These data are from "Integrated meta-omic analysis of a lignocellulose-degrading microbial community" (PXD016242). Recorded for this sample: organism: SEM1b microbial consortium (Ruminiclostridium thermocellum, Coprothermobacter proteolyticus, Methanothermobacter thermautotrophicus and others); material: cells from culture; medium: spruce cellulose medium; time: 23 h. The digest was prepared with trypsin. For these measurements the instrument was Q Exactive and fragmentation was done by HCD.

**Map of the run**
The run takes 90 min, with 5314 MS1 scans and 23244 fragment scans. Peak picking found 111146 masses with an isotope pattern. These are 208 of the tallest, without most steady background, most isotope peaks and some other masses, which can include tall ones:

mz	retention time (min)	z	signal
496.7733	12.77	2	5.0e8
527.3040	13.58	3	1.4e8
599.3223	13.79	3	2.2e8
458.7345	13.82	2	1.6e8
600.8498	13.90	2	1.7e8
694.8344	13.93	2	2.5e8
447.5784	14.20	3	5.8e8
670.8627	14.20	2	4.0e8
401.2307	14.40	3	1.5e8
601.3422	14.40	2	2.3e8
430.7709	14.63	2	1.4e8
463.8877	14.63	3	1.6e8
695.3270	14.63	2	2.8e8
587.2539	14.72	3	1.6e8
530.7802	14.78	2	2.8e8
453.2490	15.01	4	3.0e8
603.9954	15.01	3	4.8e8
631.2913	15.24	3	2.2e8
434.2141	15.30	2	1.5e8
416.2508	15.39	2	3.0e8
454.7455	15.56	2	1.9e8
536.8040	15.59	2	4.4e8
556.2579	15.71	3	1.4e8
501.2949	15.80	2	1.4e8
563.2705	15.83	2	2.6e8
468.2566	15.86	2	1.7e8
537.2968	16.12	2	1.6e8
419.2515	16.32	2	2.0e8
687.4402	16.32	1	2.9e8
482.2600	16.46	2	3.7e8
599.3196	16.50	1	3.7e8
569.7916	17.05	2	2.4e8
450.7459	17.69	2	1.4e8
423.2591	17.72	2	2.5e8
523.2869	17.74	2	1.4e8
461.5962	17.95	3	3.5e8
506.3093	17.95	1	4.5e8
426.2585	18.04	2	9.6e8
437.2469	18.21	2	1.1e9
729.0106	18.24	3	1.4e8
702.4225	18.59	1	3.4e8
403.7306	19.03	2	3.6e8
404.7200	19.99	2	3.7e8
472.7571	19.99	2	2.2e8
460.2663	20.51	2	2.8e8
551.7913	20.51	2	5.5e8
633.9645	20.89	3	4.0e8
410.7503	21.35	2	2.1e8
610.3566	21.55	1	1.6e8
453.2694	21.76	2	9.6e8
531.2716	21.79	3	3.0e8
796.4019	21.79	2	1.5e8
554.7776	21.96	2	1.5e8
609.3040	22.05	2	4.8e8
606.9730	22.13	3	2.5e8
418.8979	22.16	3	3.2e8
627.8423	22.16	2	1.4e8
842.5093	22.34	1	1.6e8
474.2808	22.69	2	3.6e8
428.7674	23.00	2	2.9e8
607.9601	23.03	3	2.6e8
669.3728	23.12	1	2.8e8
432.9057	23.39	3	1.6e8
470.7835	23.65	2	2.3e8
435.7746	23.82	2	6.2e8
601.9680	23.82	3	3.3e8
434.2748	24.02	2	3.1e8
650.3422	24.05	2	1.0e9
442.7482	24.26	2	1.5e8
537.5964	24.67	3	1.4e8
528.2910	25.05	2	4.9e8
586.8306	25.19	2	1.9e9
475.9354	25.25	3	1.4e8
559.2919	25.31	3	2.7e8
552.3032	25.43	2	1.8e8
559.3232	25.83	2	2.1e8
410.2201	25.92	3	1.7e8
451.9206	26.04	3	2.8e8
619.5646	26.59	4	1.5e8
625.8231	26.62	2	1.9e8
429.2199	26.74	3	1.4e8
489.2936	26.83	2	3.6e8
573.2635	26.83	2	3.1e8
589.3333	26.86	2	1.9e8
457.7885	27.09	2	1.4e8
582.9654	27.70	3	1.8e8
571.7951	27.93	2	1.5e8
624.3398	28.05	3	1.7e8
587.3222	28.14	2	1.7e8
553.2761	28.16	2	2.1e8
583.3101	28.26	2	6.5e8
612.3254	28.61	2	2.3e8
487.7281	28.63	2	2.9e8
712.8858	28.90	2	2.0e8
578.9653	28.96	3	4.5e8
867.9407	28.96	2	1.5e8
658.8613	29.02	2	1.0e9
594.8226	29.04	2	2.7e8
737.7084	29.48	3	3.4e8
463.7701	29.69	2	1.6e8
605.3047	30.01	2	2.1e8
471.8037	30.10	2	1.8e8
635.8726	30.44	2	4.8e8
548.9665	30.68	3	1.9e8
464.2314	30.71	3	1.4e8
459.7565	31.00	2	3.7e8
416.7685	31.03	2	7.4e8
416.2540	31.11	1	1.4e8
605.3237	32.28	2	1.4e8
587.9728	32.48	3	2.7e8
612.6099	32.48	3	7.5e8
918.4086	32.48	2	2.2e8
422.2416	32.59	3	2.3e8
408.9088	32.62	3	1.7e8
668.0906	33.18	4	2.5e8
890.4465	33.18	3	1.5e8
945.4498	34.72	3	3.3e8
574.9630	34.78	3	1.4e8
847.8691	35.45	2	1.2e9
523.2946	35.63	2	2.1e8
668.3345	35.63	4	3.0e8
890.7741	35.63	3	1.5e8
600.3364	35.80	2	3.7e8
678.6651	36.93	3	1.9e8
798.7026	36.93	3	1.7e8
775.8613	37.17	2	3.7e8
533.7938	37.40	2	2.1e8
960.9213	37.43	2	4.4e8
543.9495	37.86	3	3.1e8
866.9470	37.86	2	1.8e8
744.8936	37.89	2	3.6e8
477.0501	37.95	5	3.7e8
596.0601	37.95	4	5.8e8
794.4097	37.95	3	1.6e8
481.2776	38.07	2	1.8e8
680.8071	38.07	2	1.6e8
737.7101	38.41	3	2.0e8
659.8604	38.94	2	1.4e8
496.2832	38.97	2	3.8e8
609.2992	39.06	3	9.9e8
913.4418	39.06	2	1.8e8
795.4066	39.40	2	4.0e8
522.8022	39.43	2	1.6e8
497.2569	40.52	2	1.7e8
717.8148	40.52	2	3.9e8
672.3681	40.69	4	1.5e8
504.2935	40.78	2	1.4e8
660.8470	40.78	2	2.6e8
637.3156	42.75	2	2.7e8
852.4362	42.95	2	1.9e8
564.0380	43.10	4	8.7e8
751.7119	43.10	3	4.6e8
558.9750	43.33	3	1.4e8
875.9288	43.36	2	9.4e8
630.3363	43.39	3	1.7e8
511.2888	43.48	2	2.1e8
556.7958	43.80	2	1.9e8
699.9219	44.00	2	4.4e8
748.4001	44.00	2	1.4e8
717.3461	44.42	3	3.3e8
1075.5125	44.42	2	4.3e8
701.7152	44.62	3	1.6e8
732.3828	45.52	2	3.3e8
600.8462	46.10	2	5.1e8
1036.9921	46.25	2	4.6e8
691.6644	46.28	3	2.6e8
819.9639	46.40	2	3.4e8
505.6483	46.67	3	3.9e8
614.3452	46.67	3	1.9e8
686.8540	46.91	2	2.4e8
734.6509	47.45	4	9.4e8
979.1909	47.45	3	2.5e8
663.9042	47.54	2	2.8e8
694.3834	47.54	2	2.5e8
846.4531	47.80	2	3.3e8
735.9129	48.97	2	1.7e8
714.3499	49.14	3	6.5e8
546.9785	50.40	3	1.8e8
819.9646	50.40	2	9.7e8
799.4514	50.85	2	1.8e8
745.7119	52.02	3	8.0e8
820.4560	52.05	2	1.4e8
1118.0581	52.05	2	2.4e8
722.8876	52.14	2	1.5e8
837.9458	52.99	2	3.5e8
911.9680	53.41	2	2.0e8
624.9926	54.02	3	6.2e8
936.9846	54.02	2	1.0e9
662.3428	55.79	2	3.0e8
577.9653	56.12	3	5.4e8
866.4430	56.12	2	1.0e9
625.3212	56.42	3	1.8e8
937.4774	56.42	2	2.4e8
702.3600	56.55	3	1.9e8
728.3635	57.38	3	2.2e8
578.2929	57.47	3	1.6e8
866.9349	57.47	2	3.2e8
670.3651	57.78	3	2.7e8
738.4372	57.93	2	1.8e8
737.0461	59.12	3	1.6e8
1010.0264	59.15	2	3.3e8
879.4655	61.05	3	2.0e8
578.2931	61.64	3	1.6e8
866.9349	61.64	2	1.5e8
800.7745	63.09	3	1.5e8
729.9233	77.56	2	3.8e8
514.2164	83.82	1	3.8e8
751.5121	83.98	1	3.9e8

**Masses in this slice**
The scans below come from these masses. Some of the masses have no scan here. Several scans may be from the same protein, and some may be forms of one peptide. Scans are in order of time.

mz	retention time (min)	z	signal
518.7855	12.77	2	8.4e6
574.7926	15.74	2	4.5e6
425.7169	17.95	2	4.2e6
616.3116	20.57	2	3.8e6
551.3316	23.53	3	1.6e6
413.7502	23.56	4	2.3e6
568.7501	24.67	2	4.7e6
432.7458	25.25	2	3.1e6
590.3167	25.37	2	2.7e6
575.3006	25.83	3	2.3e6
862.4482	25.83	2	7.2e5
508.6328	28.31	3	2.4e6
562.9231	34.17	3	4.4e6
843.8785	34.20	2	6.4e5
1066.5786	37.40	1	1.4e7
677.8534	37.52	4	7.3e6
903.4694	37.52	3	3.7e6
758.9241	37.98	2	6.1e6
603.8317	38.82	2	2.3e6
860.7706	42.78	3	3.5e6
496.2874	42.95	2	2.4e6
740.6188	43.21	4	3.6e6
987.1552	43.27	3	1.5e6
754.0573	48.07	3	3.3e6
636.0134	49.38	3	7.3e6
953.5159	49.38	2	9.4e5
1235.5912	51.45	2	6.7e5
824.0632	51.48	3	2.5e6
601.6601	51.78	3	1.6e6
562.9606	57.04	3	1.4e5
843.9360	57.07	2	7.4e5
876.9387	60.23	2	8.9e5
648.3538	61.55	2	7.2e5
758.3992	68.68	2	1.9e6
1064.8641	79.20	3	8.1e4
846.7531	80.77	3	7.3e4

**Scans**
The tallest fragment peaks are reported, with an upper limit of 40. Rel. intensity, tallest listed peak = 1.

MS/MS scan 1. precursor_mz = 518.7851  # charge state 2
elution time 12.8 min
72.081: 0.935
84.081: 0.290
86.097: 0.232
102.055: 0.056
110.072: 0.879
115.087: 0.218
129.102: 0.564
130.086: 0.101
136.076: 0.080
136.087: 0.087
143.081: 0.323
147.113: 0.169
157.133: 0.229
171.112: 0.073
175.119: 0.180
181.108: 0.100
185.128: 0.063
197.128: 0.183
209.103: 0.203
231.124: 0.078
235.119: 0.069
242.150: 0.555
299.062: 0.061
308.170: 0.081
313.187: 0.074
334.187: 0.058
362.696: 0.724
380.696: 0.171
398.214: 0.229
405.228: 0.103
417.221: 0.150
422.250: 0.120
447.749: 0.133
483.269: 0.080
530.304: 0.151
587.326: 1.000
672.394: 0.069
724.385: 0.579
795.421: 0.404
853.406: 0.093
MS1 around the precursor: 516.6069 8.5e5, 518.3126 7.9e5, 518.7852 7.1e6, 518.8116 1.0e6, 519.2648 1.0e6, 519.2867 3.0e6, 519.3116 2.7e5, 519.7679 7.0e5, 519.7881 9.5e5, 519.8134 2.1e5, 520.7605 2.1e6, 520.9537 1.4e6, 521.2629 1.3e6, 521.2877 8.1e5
Match: AAVAHGLGNAR, probability 99%
Peak annotations: 587.326: y6, 72.081: immonium V, 110.072: immonium H, 362.696: y7^2, 724.385: y7, 242.150: b3, 795.421: y8, 143.081: b2, 86.097: immonium L/I, 398.214: y8^2, 115.087: a2, 209.103: internal-AH, 175.119: y1, 530.304: y5, 417.221: y4, 447.749: y9^2, 181.108: internal-AH-28, 308.170: internal-VAH, 483.269: y10^2, 313.187: b4, 171.112: internal-AV

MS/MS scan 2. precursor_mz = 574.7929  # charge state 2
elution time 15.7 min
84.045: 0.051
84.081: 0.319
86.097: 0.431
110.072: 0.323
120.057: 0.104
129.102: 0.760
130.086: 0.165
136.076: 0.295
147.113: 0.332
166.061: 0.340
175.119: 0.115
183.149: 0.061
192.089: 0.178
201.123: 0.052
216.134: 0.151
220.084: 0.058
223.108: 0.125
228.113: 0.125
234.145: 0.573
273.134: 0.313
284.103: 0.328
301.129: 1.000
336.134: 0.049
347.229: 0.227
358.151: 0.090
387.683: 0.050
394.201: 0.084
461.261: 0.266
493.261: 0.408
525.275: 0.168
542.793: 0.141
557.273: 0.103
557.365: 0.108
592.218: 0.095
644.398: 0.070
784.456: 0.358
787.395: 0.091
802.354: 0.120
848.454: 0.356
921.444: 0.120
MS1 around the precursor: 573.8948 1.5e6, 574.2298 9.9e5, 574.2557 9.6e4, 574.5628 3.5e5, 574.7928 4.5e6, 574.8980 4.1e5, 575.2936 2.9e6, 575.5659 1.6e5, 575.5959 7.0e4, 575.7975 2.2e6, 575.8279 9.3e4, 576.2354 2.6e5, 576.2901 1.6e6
Match: YHGM[Oxidation]SPILSK, probability 99%
Peak annotations: 301.129: b2, 129.102: y1-18, 234.145: y2, 86.097: immonium L/I, 493.261: y9^2, 784.456: y8-64, 848.454: y8, 147.113: y1, 110.072: immonium H, 84.081: immonium K-17, 273.134: a2, 136.076: immonium Y, 461.261: y9-64^2, 347.229: y3, 130.086: y1-17, 216.134: y2-18, 542.793: precursor-64^2, 802.354: b7, 557.365: y5, 592.218: b5, 358.151: b3, 644.398: y6, 201.123: internal-LS, 336.134: b6-18^2

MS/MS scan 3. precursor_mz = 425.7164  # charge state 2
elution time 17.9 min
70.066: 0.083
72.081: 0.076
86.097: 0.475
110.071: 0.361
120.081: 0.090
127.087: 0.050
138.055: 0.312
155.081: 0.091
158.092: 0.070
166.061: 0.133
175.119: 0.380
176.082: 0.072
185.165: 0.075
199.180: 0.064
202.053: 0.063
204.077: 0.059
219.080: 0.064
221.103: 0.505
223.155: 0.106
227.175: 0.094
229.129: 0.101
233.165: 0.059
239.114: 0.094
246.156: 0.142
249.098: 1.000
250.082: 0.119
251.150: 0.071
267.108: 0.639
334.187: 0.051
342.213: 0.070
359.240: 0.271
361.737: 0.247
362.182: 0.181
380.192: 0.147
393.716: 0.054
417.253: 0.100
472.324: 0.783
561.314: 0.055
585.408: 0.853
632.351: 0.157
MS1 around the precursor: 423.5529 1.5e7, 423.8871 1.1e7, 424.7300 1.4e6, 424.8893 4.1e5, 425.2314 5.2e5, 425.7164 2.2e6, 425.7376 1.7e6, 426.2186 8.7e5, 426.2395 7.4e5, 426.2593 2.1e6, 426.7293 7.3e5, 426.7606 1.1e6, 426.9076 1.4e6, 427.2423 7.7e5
Match: AM[Oxidation]ATWVR, probability 90%
Peak annotations: 175.119: y1, 632.351: y5, 155.081: b2-64, 72.081: immonium V, 158.092: y1-17, 219.080: b2, 561.314: y4, 393.716: precursor-64^2

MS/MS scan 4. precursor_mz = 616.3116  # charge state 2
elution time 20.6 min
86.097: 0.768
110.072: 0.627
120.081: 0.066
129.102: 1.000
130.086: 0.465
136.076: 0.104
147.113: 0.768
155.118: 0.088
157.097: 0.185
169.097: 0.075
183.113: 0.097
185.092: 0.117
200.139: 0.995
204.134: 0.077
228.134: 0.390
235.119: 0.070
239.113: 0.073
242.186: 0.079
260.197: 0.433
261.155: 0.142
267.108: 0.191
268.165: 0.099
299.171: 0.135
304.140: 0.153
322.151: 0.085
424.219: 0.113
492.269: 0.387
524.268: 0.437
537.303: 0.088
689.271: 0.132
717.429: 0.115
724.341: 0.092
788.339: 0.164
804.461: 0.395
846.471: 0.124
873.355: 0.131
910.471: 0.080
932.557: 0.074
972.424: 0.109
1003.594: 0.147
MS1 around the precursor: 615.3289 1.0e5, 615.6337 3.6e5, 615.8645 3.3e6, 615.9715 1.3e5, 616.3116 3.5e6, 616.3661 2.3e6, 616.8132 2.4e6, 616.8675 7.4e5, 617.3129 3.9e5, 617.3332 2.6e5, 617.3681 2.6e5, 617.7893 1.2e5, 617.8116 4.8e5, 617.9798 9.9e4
Match: SPHEM[Oxidation]FGAVLK, probability 99%
Peak annotations: 129.102: y1-18, 147.113: y1, 86.097: immonium L/I, 110.072: immonium H, 130.086: y1-17, 524.268: y9^2, 260.197: y2, 492.269: y9-64^2, 267.108: internal-HE, 157.097: a2, 304.140: b3-18, 873.355: b8, 846.471: y8-64, 185.092: b2, 717.429: y7-64, 972.424: b9, 322.151: b3, 910.471: y8, 242.186: y2-18, 239.113: internal-HE-28, 235.119: internal-PH, 120.081: immonium F
Likely co-fragmented peptide: NIAKPAVLYGGK, 2+, precursor 615.86. Ions: 204.134: y2, 228.134: b2, 261.155: y3, 299.171: b3, 424.219: y4, 537.303: y5, 804.461: y8, 932.557: y9, 1003.594: y10

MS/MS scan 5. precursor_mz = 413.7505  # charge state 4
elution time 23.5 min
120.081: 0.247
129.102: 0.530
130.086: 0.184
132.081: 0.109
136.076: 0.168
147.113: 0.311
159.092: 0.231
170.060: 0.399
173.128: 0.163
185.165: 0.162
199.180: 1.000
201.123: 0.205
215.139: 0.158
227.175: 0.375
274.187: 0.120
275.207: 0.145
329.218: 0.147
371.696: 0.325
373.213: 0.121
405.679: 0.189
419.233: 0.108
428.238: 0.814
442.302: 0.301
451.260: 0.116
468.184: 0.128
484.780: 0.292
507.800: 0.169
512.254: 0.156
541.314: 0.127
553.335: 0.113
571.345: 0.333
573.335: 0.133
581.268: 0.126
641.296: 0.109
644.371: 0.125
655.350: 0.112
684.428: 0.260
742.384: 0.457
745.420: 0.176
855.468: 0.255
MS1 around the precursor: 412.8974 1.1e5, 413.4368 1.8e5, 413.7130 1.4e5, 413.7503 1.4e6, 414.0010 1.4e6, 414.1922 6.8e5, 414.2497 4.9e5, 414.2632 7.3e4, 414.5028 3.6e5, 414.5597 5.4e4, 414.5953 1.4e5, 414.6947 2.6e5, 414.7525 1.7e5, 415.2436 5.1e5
Match: KVTLELILSNHEKK, probability 99%
Peak annotations: 199.180: internal-LI-28, 428.238: y7^2, 129.102: y1-18, 742.384: y6, 227.175: internal-LI, 571.345: b5, 371.696: y6^2, 147.113: y1, 442.302: b4, 484.780: y8^2, 684.428: b6, 855.468: y7, 201.123: internal-VT, 130.086: y1-17, 173.128: internal-VT-28, 215.139: internal-TL, 329.218: b3, 275.207: y2, 468.184: internal-SNHE, 541.314: y4, 553.335: b5-18, 655.350: y5, 419.233: y7-18^2

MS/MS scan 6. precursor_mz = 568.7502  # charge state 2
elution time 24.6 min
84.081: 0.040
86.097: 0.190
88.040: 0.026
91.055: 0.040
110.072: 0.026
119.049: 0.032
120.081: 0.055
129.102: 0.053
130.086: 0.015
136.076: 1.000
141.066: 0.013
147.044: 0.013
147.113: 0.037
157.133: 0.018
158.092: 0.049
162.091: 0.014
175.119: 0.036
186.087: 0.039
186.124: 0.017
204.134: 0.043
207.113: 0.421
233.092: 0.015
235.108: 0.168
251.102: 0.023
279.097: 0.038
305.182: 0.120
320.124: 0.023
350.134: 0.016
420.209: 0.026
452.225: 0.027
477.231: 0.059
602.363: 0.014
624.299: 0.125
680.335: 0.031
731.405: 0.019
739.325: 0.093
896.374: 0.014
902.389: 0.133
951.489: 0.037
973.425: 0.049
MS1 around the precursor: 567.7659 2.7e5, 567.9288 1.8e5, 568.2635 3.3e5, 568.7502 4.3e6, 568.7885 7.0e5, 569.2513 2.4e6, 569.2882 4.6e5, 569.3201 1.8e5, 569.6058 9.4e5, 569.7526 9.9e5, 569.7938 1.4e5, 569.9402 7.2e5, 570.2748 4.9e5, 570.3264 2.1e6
Match: YAYDFGDTGK, probability 99%
Peak annotations: 136.076: immonium Y, 207.113: a2, 235.108: b2, 902.389: y8, 624.299: y6, 305.182: y3, 739.325: y7, 477.231: y5, 120.081: immonium F, 129.102: y1-18, 973.425: y9, 204.134: y2, 84.081: immonium K-17, 279.097: internal-YD, 147.113: y1, 88.040: immonium D, 420.209: y4, 320.124: internal-DFG, 251.102: internal-YD-28, 186.124: y2-18, 350.134: internal-AYD, 130.086: y1-17

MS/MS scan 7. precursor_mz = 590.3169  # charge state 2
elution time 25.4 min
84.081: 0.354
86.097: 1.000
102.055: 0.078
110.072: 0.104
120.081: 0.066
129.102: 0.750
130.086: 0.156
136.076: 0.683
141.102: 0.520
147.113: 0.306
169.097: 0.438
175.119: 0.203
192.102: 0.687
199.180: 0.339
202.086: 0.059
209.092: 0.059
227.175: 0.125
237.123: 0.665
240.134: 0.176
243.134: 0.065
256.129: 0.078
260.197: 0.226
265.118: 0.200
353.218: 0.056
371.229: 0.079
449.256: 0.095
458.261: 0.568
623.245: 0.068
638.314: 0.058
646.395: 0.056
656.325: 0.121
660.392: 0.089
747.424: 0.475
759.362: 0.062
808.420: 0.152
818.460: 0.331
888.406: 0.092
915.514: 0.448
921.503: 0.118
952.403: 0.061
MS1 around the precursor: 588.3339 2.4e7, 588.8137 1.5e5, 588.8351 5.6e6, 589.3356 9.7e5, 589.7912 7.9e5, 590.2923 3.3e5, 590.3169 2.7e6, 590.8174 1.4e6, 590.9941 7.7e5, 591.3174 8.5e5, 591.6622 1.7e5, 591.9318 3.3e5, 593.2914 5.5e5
Match: YTPASGTLELK, probability 99%
Peak annotations: 86.097: immonium L/I, 129.102: y1-18, 136.076: immonium Y, 237.123: a2, 458.261: y9^2, 141.102: internal-PA-28, 747.424: y7, 915.514: y9, 169.097: internal-PA, 84.081: immonium K-17, 818.460: y8, 147.113: y1, 260.197: y2, 265.118: b2, 130.086: y1-17, 449.256: y9-18^2, 660.392: y6, 371.229: y3-18, 102.055: immonium E, 256.129: internal-PAS, 243.134: internal-LE

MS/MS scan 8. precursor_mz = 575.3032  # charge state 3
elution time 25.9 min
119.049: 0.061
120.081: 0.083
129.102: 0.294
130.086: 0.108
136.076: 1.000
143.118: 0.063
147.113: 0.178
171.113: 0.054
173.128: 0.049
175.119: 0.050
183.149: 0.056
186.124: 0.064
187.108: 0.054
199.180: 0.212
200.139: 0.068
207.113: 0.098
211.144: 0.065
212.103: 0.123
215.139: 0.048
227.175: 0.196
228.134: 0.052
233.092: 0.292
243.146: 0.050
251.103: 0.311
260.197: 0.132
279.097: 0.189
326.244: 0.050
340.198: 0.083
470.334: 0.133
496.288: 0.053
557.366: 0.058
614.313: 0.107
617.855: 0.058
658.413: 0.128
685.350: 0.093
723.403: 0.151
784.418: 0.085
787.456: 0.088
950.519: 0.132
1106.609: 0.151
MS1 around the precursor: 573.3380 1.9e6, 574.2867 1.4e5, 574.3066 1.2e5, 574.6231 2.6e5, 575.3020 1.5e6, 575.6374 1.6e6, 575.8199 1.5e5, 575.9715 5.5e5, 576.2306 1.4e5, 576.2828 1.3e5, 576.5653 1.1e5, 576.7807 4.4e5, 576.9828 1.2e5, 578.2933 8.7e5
Match: YDPNKGVYETSPIIK, probability 99%
Peak annotations: 136.076: immonium Y, 251.103: a2, 129.102: y1-18, 199.180: internal-II-28, 227.175: internal-II, 279.097: b2, 147.113: y1, 723.403: y13^2, 1106.609: y10, 470.334: y4, 260.197: y2, 950.519: y8, 658.413: y6, 212.103: internal-PN, 130.086: y1-17, 787.456: y7, 340.198: internal-PNK, 211.144: internal-PI, 186.124: internal-KG, 617.855: y11^2, 557.366: y5, 183.149: internal-PI-28, 496.288: internal-PNKGV, 243.146: internal-NK

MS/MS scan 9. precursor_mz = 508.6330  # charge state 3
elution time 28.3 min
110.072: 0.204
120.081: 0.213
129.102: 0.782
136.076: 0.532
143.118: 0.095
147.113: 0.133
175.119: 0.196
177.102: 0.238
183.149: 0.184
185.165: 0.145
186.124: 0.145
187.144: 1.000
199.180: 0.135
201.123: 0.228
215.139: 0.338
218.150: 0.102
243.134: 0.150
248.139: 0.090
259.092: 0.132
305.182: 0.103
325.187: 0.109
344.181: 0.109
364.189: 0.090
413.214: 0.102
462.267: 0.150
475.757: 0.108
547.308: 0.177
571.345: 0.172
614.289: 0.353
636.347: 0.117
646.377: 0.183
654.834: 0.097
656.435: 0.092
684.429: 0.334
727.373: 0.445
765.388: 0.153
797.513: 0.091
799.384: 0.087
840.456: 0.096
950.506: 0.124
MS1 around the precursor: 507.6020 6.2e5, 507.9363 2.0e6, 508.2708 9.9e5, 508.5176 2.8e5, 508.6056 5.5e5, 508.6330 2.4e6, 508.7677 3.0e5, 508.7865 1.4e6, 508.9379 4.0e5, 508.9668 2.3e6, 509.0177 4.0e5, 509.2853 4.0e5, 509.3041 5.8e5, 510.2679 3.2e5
Compared with scan 5, the neutral mass is about 128.10 Da lighter. The peaks in common include that scan's b5, b6 and y1. Shifted by that mass, divided by the ion's charge: scan 5's y4 to 413.214 (y3 here), y6 to 614.289 (y5 here), y7 to 727.373 (y6 here), y7^2 to 364.189 (y6^2 here).
Match: KVTLELILSNHEK, probability 99%
Peak annotations: 129.102: y1-18, 727.373: y6, 614.289: y5, 684.429: b6, 110.072: immonium H, 571.345: b5, 147.113: y1, 413.214: y3, 840.456: y7, 656.435: a6, 797.513: b7, 364.189: y6^2
Likely co-fragmented peptide: TLEEVGKEFNVTR, 3+, precursor 507.94. Ions: 175.119: y1, 215.139: b2, 344.181: b3, 636.347: y5, 765.388: y6, 950.506: y8

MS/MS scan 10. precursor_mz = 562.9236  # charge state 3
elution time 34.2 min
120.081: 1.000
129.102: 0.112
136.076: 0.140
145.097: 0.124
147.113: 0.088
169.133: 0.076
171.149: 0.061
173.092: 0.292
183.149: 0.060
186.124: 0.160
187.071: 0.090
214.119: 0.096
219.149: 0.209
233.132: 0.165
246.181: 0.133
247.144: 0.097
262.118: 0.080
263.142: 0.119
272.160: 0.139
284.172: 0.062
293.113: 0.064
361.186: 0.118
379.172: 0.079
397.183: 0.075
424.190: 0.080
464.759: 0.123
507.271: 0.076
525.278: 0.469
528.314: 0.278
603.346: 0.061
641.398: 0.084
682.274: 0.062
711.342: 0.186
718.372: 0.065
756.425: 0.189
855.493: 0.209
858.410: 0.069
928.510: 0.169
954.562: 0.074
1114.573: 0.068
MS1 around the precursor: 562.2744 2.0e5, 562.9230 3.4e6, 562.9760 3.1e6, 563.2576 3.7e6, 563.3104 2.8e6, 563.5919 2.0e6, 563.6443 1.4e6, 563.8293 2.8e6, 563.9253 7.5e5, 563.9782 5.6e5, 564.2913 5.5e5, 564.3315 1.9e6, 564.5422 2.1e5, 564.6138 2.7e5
Match: M[Oxidation]LYEEFFGEPGSHK, probability 99%
Peak annotations: 120.081: immonium F, 525.278: y5, 711.342: y7, 233.132: a2, 136.076: immonium Y, 263.142: y5^2, 129.102: y1-18, 187.071: internal-GE, 147.113: y1, 424.190: b3, 379.172: internal-PGSH, 507.271: y5-18, 858.410: y8, 293.113: internal-YE, 682.274: b5, 284.172: y2
Likely co-fragmented peptide: VFNVLGEPIDGKGDVK, 3+, precursor 562.98. Ions: 246.181: y2, 247.144: b2, 361.186: b3, 603.346: y6, 718.372: y7, 928.510: y9, 1114.573: y11

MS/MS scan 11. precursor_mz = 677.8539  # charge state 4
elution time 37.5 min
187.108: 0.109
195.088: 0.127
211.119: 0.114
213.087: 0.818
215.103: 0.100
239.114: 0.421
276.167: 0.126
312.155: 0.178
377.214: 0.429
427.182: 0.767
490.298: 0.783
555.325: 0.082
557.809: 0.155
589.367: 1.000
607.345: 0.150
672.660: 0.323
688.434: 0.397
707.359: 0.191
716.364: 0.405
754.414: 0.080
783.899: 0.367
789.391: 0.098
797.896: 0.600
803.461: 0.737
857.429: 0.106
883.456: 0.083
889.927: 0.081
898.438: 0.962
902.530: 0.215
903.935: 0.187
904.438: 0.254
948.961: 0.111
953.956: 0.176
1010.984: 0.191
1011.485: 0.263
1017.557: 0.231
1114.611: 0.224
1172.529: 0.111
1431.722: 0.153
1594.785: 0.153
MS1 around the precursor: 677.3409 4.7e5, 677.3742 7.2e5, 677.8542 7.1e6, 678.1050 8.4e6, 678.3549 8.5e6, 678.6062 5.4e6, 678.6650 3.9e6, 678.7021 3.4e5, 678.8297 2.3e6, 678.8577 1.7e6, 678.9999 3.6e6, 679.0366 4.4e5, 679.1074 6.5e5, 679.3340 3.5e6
Match: KFEAQRPELSSTGYPDVDVVLTTR, probability 90%
Peak annotations: 589.367: y5, 213.087: internal-PD, 490.298: y4, 427.182: internal-PDVD, 803.461: y7, 797.896: b14^2, 377.214: y3, 716.364: b13^2, 688.434: y6, 1011.485: b18^2 iso1, 904.438: b16^2 iso1, 1017.557: y9, 1114.611: y10, 902.530: y8, 1010.984: b18^2, 903.935: b16^2, 312.155: internal-PDV, 557.809: y10^2, 1594.785: b14, 1431.722: b13, 276.167: b2, 187.108: internal-DV-28, 215.103: internal-DV

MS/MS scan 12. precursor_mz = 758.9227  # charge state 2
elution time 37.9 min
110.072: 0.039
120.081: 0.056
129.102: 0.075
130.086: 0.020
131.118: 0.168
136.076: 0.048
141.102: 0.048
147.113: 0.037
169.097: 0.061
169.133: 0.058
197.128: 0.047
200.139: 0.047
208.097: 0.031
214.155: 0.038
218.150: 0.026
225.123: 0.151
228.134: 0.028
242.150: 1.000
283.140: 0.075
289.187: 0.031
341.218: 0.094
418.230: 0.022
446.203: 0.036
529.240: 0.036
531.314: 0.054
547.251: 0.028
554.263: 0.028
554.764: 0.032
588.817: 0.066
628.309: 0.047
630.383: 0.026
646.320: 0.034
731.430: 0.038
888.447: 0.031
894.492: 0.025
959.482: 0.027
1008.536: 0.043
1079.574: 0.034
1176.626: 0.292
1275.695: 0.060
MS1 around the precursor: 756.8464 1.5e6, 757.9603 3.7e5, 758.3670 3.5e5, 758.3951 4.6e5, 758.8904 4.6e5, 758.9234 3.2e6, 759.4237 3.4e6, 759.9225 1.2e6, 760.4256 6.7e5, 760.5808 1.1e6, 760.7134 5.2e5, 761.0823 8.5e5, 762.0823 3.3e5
Match: IQVPANYTVLEAAK, probability 99%
Peak annotations: 242.150: b2, 1176.626: y11, 225.123: b2-17, 341.218: b3, 129.102: y1-18, 283.140: internal-PAN, 588.817: y11^2, 169.097: internal-PA, 1275.695: y12, 169.133: internal-VP-28, 531.314: y5, 141.102: internal-PA-28, 136.076: immonium Y, 200.139: y2-18, 197.128: internal-VP, 1008.536: y9, 214.155: a2, 731.430: y7, 147.113: y1, 446.203: internal-PANY, 646.320: internal-PANYTV, 1079.574: y10, 289.187: y3, 547.251: internal-PANYT, 228.134: internal-QV, 630.383: y6, 218.150: y2, 894.492: y8, 418.230: y4, 130.086: y1-17

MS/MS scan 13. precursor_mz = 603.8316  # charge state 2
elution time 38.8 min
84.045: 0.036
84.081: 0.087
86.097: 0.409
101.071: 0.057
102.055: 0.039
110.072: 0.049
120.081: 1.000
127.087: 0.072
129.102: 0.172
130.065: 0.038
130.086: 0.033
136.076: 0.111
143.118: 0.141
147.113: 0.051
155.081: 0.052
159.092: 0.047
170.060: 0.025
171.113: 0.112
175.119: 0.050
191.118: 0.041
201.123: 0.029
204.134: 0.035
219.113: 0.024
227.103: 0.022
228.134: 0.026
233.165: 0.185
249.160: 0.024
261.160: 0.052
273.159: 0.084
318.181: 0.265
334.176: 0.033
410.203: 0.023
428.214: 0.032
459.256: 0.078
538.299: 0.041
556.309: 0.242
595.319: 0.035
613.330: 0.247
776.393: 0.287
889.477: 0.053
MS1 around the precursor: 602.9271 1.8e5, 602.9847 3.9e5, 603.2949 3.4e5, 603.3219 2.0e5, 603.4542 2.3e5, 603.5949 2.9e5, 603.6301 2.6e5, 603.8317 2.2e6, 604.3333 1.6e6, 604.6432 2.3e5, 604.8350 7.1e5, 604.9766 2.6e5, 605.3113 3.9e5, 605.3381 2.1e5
Match: GLFIYGPPGTGK, probability 99%
Peak annotations: 120.081: immonium F, 86.097: immonium L/I, 776.393: y8, 318.181: b3, 613.330: y7, 556.309: y6, 233.165: internal-LF-28, 129.102: y1-18, 143.118: a2, 171.113: b2, 136.076: immonium Y, 84.081: immonium K-17, 459.256: y5, 127.087: internal-GP-28, 889.477: y9, 155.081: internal-GP, 261.160: internal-LF, 147.113: y1, 538.299: y6-18, 595.319: precursor-17^2, 204.134: y2, 334.176: internal-IYG, 130.086: y1-17, 410.203: internal-PPGTG

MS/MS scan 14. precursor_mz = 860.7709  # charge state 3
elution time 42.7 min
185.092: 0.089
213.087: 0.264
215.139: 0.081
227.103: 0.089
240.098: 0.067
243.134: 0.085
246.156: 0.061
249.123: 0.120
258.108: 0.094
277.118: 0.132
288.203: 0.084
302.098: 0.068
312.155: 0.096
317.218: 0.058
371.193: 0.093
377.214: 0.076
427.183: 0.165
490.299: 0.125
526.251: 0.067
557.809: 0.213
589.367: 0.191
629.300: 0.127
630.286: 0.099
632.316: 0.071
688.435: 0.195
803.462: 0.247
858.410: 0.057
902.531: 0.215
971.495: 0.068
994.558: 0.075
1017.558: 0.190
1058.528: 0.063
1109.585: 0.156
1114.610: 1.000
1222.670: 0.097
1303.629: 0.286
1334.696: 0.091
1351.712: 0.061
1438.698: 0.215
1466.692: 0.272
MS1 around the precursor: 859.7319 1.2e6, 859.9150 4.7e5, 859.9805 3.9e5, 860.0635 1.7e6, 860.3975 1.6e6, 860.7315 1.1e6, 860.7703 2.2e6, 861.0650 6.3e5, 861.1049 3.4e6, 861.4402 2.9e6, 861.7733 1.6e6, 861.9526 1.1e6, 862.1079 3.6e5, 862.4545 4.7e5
Relative to scan 11, the neutral mass is about 128.10 Da lighter. Recurring here: scan 11's y4, y5, y6, y7, y8, y9, y10 and y10^2. Shifted by that mass: that scan's b13 to 1303.629 (b12 here), b14 to 1466.692 (b13 here).
Match: FEAQRPELSSTGYPDVDVVLTTR, probability 99%
Peak annotations: 1114.610: y10, 1303.629: b12, 1466.692: b13, 213.087: internal-PD, 803.462: y7, 902.531: y8, 1438.698: a13, 557.809: y10^2, 688.435: y6, 589.367: y5, 1017.558: y9, 427.183: internal-PDVD, 277.118: b2, 490.299: y4, 249.123: a2, 312.155: internal-PDV, 1334.696: y12, 185.092: internal-PD-28, 227.103: internal-PE, 243.134: internal-EL, 215.139: internal-LT, 377.214: y3, 632.316: b5, 971.495: b8, 526.251: internal-PDVDV, 1058.528: b9, 858.410: b7

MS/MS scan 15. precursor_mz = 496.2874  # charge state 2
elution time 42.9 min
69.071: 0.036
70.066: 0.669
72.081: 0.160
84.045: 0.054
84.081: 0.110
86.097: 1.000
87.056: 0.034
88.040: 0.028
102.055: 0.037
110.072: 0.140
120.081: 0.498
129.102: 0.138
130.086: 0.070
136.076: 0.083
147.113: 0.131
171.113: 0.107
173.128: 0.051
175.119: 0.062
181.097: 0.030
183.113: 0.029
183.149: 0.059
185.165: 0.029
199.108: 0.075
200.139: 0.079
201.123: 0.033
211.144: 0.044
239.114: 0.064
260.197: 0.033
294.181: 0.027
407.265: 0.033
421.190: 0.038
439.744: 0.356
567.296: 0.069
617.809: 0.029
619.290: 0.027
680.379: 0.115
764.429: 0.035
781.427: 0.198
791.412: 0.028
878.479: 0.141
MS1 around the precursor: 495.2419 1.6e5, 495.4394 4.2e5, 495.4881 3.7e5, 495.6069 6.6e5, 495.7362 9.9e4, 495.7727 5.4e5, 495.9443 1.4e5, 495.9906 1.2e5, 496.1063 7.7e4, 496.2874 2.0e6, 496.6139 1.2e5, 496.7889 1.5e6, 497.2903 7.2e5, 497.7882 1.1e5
Match: IPTLC[Carbamidomethyl]FLK, probability 99%
Peak annotations: 86.097: immonium L/I, 70.066: immonium P, 120.081: immonium F, 439.744: y7^2, 781.427: y6, 878.479: y7, 129.102: y1-18, 147.113: y1, 680.379: y5, 84.081: immonium K-17, 171.113: internal-PT-28, 199.108: internal-PT, 130.086: y1-17, 567.296: y4, 183.149: a2, 211.144: b2, 421.190: internal-LC[Carbamidomethyl]F, 260.197: y2, 407.265: y3, 181.097: internal-PT-18, 619.290: internal-PTLC[Carbamidomethyl]F, 294.181: b3-18

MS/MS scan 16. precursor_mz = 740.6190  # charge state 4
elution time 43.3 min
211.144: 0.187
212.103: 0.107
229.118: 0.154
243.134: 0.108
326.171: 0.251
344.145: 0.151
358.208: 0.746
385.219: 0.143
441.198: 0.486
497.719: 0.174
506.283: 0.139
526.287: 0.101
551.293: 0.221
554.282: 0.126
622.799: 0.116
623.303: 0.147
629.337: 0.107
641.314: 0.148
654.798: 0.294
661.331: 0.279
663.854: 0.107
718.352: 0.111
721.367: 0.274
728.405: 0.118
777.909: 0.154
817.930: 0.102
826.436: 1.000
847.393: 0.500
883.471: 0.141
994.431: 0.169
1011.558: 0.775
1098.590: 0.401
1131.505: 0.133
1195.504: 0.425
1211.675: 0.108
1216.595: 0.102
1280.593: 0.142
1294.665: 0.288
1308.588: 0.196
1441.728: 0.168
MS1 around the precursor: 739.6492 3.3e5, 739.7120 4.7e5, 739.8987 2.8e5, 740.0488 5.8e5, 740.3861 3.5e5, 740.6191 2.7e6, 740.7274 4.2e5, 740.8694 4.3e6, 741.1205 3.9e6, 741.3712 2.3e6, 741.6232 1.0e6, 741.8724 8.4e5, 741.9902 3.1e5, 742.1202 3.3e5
Match: DIRFEGEM[Oxidation]SNLPIDDLSPSVVRDPNK, probability 99%
Peak annotations: 826.436: y15^2, 1011.558: y9, 358.208: y3, 847.393: b7, 441.198: internal-PIDD, 1195.504: b10, 1098.590: y10, 654.798: b11^2, 661.331: b5, 721.367: y13^2, 326.171: internal-PID, 551.293: y15^3, 1308.588: b11, 211.144: internal-LP, 497.719: b8^2, 994.431: b8, 1441.728: y13, 229.118: b2, 777.909: y14^2, 344.145: internal-IDD, 641.314: internal-PIDDLS, 385.219: b3, 1280.593: a11, 506.283: y9^2, 1131.505: b10-64, 554.282: internal-PIDDL, 728.405: y6, 718.352: b6, 1211.675: y11, 629.337: y5, 212.103: internal-PN, 663.854: y12^2, 817.930: y15-17^2

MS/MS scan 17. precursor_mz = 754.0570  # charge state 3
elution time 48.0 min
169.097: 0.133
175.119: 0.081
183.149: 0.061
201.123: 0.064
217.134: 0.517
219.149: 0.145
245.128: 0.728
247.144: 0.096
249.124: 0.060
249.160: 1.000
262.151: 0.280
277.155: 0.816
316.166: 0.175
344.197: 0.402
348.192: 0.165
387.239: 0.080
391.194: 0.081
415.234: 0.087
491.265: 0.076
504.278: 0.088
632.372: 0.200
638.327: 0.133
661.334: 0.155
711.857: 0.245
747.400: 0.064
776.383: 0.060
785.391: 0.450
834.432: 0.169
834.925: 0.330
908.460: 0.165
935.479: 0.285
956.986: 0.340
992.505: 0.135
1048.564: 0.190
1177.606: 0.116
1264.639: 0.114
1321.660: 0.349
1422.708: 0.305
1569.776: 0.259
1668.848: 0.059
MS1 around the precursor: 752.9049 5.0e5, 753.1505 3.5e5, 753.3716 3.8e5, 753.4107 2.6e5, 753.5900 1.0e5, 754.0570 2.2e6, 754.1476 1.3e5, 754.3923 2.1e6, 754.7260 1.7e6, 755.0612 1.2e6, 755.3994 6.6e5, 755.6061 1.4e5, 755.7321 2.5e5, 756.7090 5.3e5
Match: IYAPFVFTGSELTSDKLESR, probability 99%
Peak annotations: 249.160: a2, 277.155: b2, 245.128: internal-PF, 217.134: internal-PF-28, 785.391: y14^2, 344.197: internal-PFV, 1321.660: y12, 956.986: y17^2, 834.925: y15^2, 1422.708: y13, 935.479: y8, 262.151: y2, 1569.776: y14, 711.857: y13^2, 632.372: y5, 1048.564: y9, 316.166: internal-APF, 834.432: y7, 908.460: y16^2, 348.192: b3, 661.334: y12^2, 219.149: internal-FV-28, 992.505: y18^2, 638.327: y17^3, 169.097: internal-AP, 1177.606: y10, 1264.639: y11, 247.144: internal-FV, 504.278: y4, 415.234: internal-APFV, 391.194: y3, 175.119: y1, 491.265: internal-PFVF, 747.400: y6, 776.383: y14-18^2, 249.124: internal-FT, 1668.848: y15

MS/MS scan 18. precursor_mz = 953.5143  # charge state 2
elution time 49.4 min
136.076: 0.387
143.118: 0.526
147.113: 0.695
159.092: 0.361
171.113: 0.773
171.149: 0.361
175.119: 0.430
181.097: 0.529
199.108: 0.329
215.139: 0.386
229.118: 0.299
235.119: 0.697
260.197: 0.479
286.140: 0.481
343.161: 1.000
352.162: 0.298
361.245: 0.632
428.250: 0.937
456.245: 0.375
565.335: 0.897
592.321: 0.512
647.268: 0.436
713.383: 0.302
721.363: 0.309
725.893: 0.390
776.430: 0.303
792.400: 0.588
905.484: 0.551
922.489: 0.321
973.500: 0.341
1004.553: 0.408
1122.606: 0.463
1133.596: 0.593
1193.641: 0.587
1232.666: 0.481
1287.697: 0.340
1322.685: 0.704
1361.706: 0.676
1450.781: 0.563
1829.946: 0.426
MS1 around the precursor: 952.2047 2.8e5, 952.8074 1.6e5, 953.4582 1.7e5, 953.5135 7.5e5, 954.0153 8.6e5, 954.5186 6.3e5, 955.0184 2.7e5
Match: GLDGIKEASIELDGFTLK, probability 99%
Peak annotations: 343.161: b4, 428.250: a5, 565.335: y5, 171.113: b2, 1322.685: y12, 147.113: y1, 361.245: y3, 1193.641: y11, 1450.781: y13, 143.118: a2, 286.140: b3, 260.197: y2, 1122.606: y10, 725.893: y13^2, 215.139: internal-TL, 456.245: b5, 922.489: y8, 713.383: b7, 229.118: internal-LD

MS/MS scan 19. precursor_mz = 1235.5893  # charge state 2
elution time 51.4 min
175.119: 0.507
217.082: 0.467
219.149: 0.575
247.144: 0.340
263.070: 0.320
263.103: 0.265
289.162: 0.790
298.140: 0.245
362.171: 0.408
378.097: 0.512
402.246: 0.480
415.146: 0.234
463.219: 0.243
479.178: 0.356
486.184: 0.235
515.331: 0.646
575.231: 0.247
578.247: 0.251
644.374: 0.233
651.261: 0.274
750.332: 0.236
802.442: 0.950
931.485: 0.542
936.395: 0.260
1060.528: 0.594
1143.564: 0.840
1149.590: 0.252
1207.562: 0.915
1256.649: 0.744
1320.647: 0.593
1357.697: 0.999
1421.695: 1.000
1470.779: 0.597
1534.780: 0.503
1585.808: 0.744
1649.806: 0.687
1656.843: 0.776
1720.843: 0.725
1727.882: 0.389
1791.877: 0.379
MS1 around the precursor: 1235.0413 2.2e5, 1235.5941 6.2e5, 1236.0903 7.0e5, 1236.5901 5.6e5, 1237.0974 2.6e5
Match: VFDTDTAADLTIM[Oxidation]EEGTELINR, probability 99%
Peak annotations: 1421.695: y12, 1357.697: y12-64, 802.442: y7, 1207.562: y10, 1143.564: y10-64, 289.162: y2, 1656.843: y15-64, 1585.808: y14-64, 1256.649: y11-64, 1720.843: y15, 1649.806: y14, 515.331: y4, 1470.779: y13-64, 1060.528: y9, 1320.647: y11, 219.149: a2, 931.485: y8, 175.119: y1, 1534.780: y13, 402.246: y3, 217.082: internal-DT, 362.171: b3, 1727.882: y16-64, 1791.877: y16, 479.178: internal-FDTD, 247.144: b2, 263.103: internal-FD, 936.395: b9, 578.247: b5, 463.219: b4, 750.332: b7, 644.374: y5

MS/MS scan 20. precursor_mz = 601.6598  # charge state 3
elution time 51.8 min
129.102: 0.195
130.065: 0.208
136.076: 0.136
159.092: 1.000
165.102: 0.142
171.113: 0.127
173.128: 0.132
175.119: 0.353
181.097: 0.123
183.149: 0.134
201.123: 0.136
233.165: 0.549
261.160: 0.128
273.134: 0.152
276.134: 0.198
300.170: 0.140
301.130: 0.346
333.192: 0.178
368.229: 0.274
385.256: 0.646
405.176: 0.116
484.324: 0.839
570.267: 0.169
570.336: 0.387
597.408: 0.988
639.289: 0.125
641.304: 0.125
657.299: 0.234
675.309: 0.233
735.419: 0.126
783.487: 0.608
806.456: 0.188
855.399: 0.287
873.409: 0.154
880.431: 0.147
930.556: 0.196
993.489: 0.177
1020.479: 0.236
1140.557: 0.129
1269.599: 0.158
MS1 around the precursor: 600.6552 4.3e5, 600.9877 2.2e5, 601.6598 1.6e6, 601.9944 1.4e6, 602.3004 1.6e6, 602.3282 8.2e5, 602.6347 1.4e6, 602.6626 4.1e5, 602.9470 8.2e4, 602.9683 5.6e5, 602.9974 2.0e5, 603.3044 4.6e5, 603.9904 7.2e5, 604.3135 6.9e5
Match: HYSVTSPTFWLVPLR, probability 99%
Peak annotations: 159.092: immonium W, 597.408: y5, 484.324: y4, 385.256: y3, 783.487: y6, 175.119: y1, 301.130: b2, 855.399: b8-18, 368.229: y3-17, 1020.479: b9, 657.299: b6-18, 675.309: b6, 930.556: y7, 570.267: b5-18, 873.409: b8, 273.134: a2, 300.170: internal-WL, 136.076: immonium Y, 201.123: internal-VT, 173.128: internal-VT-28

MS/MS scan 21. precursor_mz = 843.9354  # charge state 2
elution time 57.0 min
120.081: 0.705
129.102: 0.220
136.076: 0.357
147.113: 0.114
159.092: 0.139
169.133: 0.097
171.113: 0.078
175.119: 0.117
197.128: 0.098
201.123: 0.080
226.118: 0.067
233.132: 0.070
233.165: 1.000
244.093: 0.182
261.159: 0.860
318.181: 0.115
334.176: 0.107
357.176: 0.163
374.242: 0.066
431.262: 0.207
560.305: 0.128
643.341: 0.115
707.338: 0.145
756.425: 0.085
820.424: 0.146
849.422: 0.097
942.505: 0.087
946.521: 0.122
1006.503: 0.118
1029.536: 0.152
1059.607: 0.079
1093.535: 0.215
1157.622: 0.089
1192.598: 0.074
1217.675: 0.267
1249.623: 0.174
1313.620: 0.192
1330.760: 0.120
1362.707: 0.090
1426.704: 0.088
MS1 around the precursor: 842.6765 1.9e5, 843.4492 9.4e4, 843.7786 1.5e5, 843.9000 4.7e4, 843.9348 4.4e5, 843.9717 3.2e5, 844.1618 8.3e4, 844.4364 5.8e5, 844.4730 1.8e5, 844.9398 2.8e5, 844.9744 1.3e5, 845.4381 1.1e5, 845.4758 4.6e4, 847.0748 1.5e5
Match: LFLGYSWLM[Oxidation]EGLNK, probability 99%
Peak annotations: 233.165: a2, 261.159: b2, 120.081: immonium F, 136.076: immonium Y, 129.102: y1-18, 1093.535: y9, 431.262: b4, 1313.620: b11, 1249.623: y11-64, 1029.536: y9-64, 820.424: y7, 707.338: y6, 159.092: immonium W, 560.305: y5, 1006.503: y8, 318.181: internal-FLG, 643.341: y6-64, 147.113: y1, 334.176: internal-LGY, 849.422: b7-18, 1362.707: y12-64, 1426.704: b12, 942.505: y8-64, 756.425: y7-64, 171.113: internal-LG, 1192.598: y10-64, 374.242: b3

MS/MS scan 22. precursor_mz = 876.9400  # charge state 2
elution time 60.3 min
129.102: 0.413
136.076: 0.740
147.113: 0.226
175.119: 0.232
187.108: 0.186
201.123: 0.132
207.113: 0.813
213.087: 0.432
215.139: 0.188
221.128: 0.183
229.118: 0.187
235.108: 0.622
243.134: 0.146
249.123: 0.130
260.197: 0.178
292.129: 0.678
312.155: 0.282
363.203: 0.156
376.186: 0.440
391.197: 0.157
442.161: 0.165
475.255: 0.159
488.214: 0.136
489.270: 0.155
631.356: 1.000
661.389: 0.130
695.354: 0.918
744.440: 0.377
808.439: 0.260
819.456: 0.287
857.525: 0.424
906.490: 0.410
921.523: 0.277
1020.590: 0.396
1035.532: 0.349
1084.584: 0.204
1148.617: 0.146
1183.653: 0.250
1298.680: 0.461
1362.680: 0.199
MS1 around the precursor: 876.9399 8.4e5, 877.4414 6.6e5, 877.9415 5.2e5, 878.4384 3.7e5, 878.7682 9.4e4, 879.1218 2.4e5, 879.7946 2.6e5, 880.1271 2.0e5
Match: SFGVDYYLIPYLM[Oxidation]R, probability 99%
Peak annotations: 631.356: y5-64, 695.354: y5, 207.113: a2, 136.076: immonium Y, 292.129: b3, 235.108: b2, 1298.680: y10-64, 857.525: y7-64, 1020.590: y8-64, 744.440: y6-64, 921.523: y7, 808.439: y6, 1183.653: y9-64, 175.119: y1, 1084.584: y8, 1362.680: y10, 442.161: internal-DYY, 391.197: b4, 363.203: a4, 488.214: b5-18

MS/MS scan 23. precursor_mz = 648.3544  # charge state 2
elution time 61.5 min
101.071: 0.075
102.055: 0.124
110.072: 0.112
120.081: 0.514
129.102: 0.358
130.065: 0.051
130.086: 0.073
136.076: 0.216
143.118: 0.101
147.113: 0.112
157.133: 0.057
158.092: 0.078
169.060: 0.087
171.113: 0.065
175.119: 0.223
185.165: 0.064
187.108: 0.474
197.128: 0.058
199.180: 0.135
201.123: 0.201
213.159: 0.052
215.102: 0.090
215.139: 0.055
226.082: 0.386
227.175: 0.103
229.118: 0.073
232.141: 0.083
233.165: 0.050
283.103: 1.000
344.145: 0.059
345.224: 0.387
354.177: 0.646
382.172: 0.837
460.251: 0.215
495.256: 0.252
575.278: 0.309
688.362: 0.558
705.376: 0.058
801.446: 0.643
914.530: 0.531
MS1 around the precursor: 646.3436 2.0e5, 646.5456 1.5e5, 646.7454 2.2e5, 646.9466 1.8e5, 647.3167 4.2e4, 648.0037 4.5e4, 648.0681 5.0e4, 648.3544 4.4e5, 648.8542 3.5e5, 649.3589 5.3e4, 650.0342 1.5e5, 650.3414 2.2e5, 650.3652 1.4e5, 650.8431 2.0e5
Match: AN[Ammonia-loss]GGVLLIDDLGR, probability 70%; something unlisted, probability 30%
Peak annotations: 283.103: b4, 382.172: b5, 354.177: a5, 801.446: y7, 688.362: y6, 914.530: y8, 345.224: y3, 226.082: b3, 575.278: y5, 495.256: b6, 175.119: y1, 460.251: y4, 201.123: internal-ID-28, 199.180: internal-LL-28, 227.175: internal-LL, 143.118: internal-LG-28, 169.060: b2, 232.141: y2, 158.092: y1-17, 229.118: internal-ID, 171.113: internal-LG, 185.165: internal-VL-28, 344.145: internal-IDD, 213.159: internal-VL

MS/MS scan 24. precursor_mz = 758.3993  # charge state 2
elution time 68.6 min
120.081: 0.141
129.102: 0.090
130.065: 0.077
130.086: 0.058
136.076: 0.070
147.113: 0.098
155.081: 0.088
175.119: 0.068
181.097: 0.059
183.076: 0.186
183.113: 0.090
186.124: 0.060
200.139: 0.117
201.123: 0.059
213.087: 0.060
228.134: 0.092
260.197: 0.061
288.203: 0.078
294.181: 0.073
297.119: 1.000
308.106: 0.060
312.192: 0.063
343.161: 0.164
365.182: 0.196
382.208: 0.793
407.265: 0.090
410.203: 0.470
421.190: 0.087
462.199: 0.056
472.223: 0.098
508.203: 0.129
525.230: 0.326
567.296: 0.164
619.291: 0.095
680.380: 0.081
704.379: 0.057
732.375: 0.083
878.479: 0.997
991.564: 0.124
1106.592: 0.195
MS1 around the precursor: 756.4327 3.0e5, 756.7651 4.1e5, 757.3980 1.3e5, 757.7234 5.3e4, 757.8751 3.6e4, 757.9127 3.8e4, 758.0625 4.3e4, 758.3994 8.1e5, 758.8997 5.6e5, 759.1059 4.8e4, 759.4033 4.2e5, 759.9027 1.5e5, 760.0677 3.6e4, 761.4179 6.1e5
Against scan 15, this peptide measures about 524.22 Da heavier. Shared peaks include scan 15's y1, y2, y3, y4, y5 and y7.
Match: [Gln->pyro-Glu]-QANIDIPTLC[Carbamidomethyl]FLK, probability 99%
Peak annotations: 297.119: b3, 878.479: y7, 382.208: y6-18^2, 410.203: b4, 525.230: b5, 1106.592: y9, 183.076: b2, 343.161: internal-NID, 567.296: y4, 120.081: immonium F, 508.203: b5-17, 991.564: y8, 200.139: internal-NI-28, 147.113: y1, 472.223: internal-PTLC[Carbamidomethyl], 619.291: internal-PTLC[Carbamidomethyl]F, 228.134: internal-NI, 407.265: y3, 129.102: y1-18, 155.081: a2, 421.190: internal-LC[Carbamidomethyl]F, 732.375: internal-PTLC[Carbamidomethyl]FL, 680.380: y5, 294.181: internal-IPT-18, 312.192: internal-IPT, 260.197: y2, 308.106: internal-C[Carbamidomethyl]F, 130.086: y1-17

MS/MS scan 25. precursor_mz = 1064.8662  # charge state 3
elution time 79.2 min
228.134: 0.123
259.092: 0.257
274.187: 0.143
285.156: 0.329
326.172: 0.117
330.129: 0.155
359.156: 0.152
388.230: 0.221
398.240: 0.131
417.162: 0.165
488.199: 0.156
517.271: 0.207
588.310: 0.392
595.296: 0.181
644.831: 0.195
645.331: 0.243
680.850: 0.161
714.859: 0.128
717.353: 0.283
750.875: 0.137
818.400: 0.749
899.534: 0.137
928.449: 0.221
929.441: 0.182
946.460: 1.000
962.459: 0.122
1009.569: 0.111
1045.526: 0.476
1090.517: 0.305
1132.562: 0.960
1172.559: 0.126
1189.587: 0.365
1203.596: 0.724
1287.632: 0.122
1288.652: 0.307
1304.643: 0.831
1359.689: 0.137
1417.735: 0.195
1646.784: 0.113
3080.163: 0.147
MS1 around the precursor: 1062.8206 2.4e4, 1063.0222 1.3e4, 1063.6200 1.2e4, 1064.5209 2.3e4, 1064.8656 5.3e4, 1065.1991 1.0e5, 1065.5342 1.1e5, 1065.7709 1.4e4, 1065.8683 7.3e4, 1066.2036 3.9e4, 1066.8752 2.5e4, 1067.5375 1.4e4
Match: IGNISDTFNQVVASAEEITASVQTEAENVR, probability 99%
Peak annotations: 946.460: y8, 1132.562: y10, 1304.643: y12, 818.400: y7, 1203.596: y11, 1045.526: y9, 588.310: y5, 1189.587: b11, 285.156: b3, 1288.652: b12, 1090.517: b10, 717.353: y6, 259.092: internal-EE, 928.449: y8-18, 388.230: y3, 517.271: y4, 1417.735: y13, 417.162: internal-SAEE, 330.129: internal-AEE, 359.156: internal-QTE, 274.187: y2, 1359.689: b13, 398.240: b4, 1172.559: b11-17, 228.134: internal-NI, 962.459: b9

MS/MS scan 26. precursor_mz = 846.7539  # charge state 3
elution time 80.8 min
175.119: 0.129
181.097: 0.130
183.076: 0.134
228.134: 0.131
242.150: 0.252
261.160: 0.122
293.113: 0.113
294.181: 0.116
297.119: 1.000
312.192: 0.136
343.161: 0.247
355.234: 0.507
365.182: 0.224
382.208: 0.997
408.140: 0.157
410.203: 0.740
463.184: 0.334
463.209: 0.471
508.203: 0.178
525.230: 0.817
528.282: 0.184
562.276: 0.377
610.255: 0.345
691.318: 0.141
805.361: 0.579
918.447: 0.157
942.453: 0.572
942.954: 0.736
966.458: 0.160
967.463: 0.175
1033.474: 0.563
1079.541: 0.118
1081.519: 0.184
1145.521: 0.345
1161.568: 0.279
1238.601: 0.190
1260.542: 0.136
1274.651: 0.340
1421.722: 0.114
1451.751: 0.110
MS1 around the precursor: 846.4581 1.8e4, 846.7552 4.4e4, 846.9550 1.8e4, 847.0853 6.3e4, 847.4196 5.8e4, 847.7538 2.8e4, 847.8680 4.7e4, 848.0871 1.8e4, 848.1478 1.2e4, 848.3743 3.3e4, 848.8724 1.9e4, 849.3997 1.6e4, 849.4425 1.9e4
Match: QANIDIPTLC[Trioxidation]FLKDINEVGAC[Carbamidomethyl]R, probability 85%; something unlisted, probability 15%
Peak annotations: 297.119: b3-17, 525.230: b5-17, 410.203: b4-17, 942.954: y16^2 iso1, 805.361: y7, 942.453: y16^2, 1033.474: y9, 463.209: y4, 562.276: y5, 610.255: internal-PTLC[Trioxidation]F, 1274.651: y11, 463.184: internal-PTLC[Trioxidation], 1161.568: y10, 343.161: internal-NID, 918.447: y8, 691.318: y6, 312.192: internal-IPT, 183.076: b2-17, 228.134: internal-NI, 175.119: y1, 261.160: internal-FL, 294.181: internal-IPT-18, 1421.722: y12

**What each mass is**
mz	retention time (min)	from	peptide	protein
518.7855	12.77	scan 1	AAVAHGLGNAR	Hydrogenase, Fe-only (A3DCA1)
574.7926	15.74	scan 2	YHGM[Oxidation]SPILSK	trpB2
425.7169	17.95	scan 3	AM[Oxidation]ATWVR	Uroporphyrinogen decarboxylase (URO-D) domain-containing protein (U4QKJ7)
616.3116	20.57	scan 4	SPHEM[Oxidation]FGAVLK	Hydrogenase, Fe-only (A3DCA1)
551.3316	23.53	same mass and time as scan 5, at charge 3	KVTLELILSNHEKK	Hydrogenase, Fe-only (A3DCA1)
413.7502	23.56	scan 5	KVTLELILSNHEKK	Hydrogenase, Fe-only (A3DCA1)
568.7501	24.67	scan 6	YAYDFGDTGK	trpB2
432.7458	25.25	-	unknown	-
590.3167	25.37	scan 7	YTPASGTLELK	Aminotransferase (A3DDG1)
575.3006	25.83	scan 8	YDPNKGVYETSPIIK	ATP-binding protein (A0A7J4MVS1)
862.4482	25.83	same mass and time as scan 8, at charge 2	YDPNKGVYETSPIIK	ATP-binding protein (A0A7J4MVS1)
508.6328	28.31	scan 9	KVTLELILSNHEK	Hydrogenase, Fe-only (A3DCA1)
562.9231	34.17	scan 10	M[Oxidation]LYEEFFGEPGSHK	Hydrogenase, Fe-only (A3DCA1)
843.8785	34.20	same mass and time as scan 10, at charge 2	M[Oxidation]LYEEFFGEPGSHK	Hydrogenase, Fe-only (A3DCA1)
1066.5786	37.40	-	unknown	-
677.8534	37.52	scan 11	KFEAQRPELSSTGYPDVDVVLTTR	Hydrogenase, Fe-only (A3DCA1)
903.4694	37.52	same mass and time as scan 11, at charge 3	KFEAQRPELSSTGYPDVDVVLTTR	Hydrogenase, Fe-only (A3DCA1)
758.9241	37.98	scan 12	IQVPANYTVLEAAK	Hydrogenase, Fe-only (A3DCA1)
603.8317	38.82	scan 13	GLFIYGPPGTGK	ATP-binding protein (A0A7J4MVS1)
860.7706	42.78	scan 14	FEAQRPELSSTGYPDVDVVLTTR	Hydrogenase, Fe-only (A3DCA1)
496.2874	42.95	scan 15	IPTLC[Carbamidomethyl]FLK	Hydrogenase, Fe-only (A3DCA1)
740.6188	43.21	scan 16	DIRFEGEM[Oxidation]SNLPIDDLSPSVVRDPNK	Hydrogenase, Fe-only (A3DCA1)
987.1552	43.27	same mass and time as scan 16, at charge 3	DIRFEGEM[Oxidation]SNLPIDDLSPSVVRDPNK	Hydrogenase, Fe-only (A3DCA1)
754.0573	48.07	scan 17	IYAPFVFTGSELTSDKLESR	ATP-binding protein (A0A7J4MVS1)
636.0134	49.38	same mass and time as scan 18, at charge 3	GLDGIKEASIELDGFTLK	Hydrogenase, Fe-only (A3DCA1)
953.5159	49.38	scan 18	GLDGIKEASIELDGFTLK	Hydrogenase, Fe-only (A3DCA1)
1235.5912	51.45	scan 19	VFDTDTAADLTIM[Oxidation]EEGTELINR	Hydrogenase, Fe-only (A3DCA1)
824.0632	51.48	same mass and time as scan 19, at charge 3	VFDTDTAADLTIM[Oxidation]EEGTELINR	Hydrogenase, Fe-only (A3DCA1)
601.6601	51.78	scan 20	HYSVTSPTFWLVPLR	NADH:ubiquinone reductase (non-electrogenic) (A3DCW7)
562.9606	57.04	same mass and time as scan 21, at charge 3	LFLGYSWLM[Oxidation]EGLNK	NADH:ubiquinone reductase (non-electrogenic) (A3DCW7)
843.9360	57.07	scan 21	LFLGYSWLM[Oxidation]EGLNK	NADH:ubiquinone reductase (non-electrogenic) (A3DCW7)
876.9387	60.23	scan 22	SFGVDYYLIPYLM[Oxidation]R	NADH:ubiquinone reductase (non-electrogenic) (A3DCW7)
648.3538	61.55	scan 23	AN[Ammonia-loss]GGVLLIDDLGR (uncertain)	ATP-binding protein (A0A7J4MVS1), if the peptide is right
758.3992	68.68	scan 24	[Gln->pyro-Glu]-QANIDIPTLC[Carbamidomethyl]FLK	Hydrogenase, Fe-only (A3DCA1)
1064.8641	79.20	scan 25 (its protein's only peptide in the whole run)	IGNISDTFNQVVASAEEITASVQTEAENVR	Methyl-accepting chemotaxis sensory transducer (A3DJV3) (rests on one peptide)
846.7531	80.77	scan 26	QANIDIPTLC[Trioxidation]FLKDINEVGAC[Carbamidomethyl]R	Hydrogenase, Fe-only (A3DCA1)

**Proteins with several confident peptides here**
- Scans 1, 4, 5, 9, 10, 11, 12, 14, 15, 16, 18, 19, 24 and 26: 14 peptides of Hydrogenase, Fe-only (Cthe_0342, A3DCA1, Acetivibrio thermocellus). These scans cover residues 13-48, 86-99, 122-147, 266-287, 324-334, 360-383, 451-479 and 551-564 of its 582 residues.
- Scans 2 and 6: 2 peptides of tryptophan synthase (trpB2, L7VLG7, Thermoclostridium stercorarium). These scans cover residues 308-317 and 343-352 of its 456 residues.
- Scans 8, 13 and 17: 3 peptides of ATP-binding protein (HA285_03995, A0A7J4MVS1, Methanothermobacter thermautotrophicus). These scans cover residues 166-177 and 227-261 of its 442 residues. Scan 23 may belong here too.
- Scans 20, 21 and 22: 3 peptides of NADH:ubiquinone reductase (non-electrogenic) (Cthe_0560, A3DCW7, Acetivibrio thermocellus). These scans cover residues 413-441 and 561-574 of its 591 residues.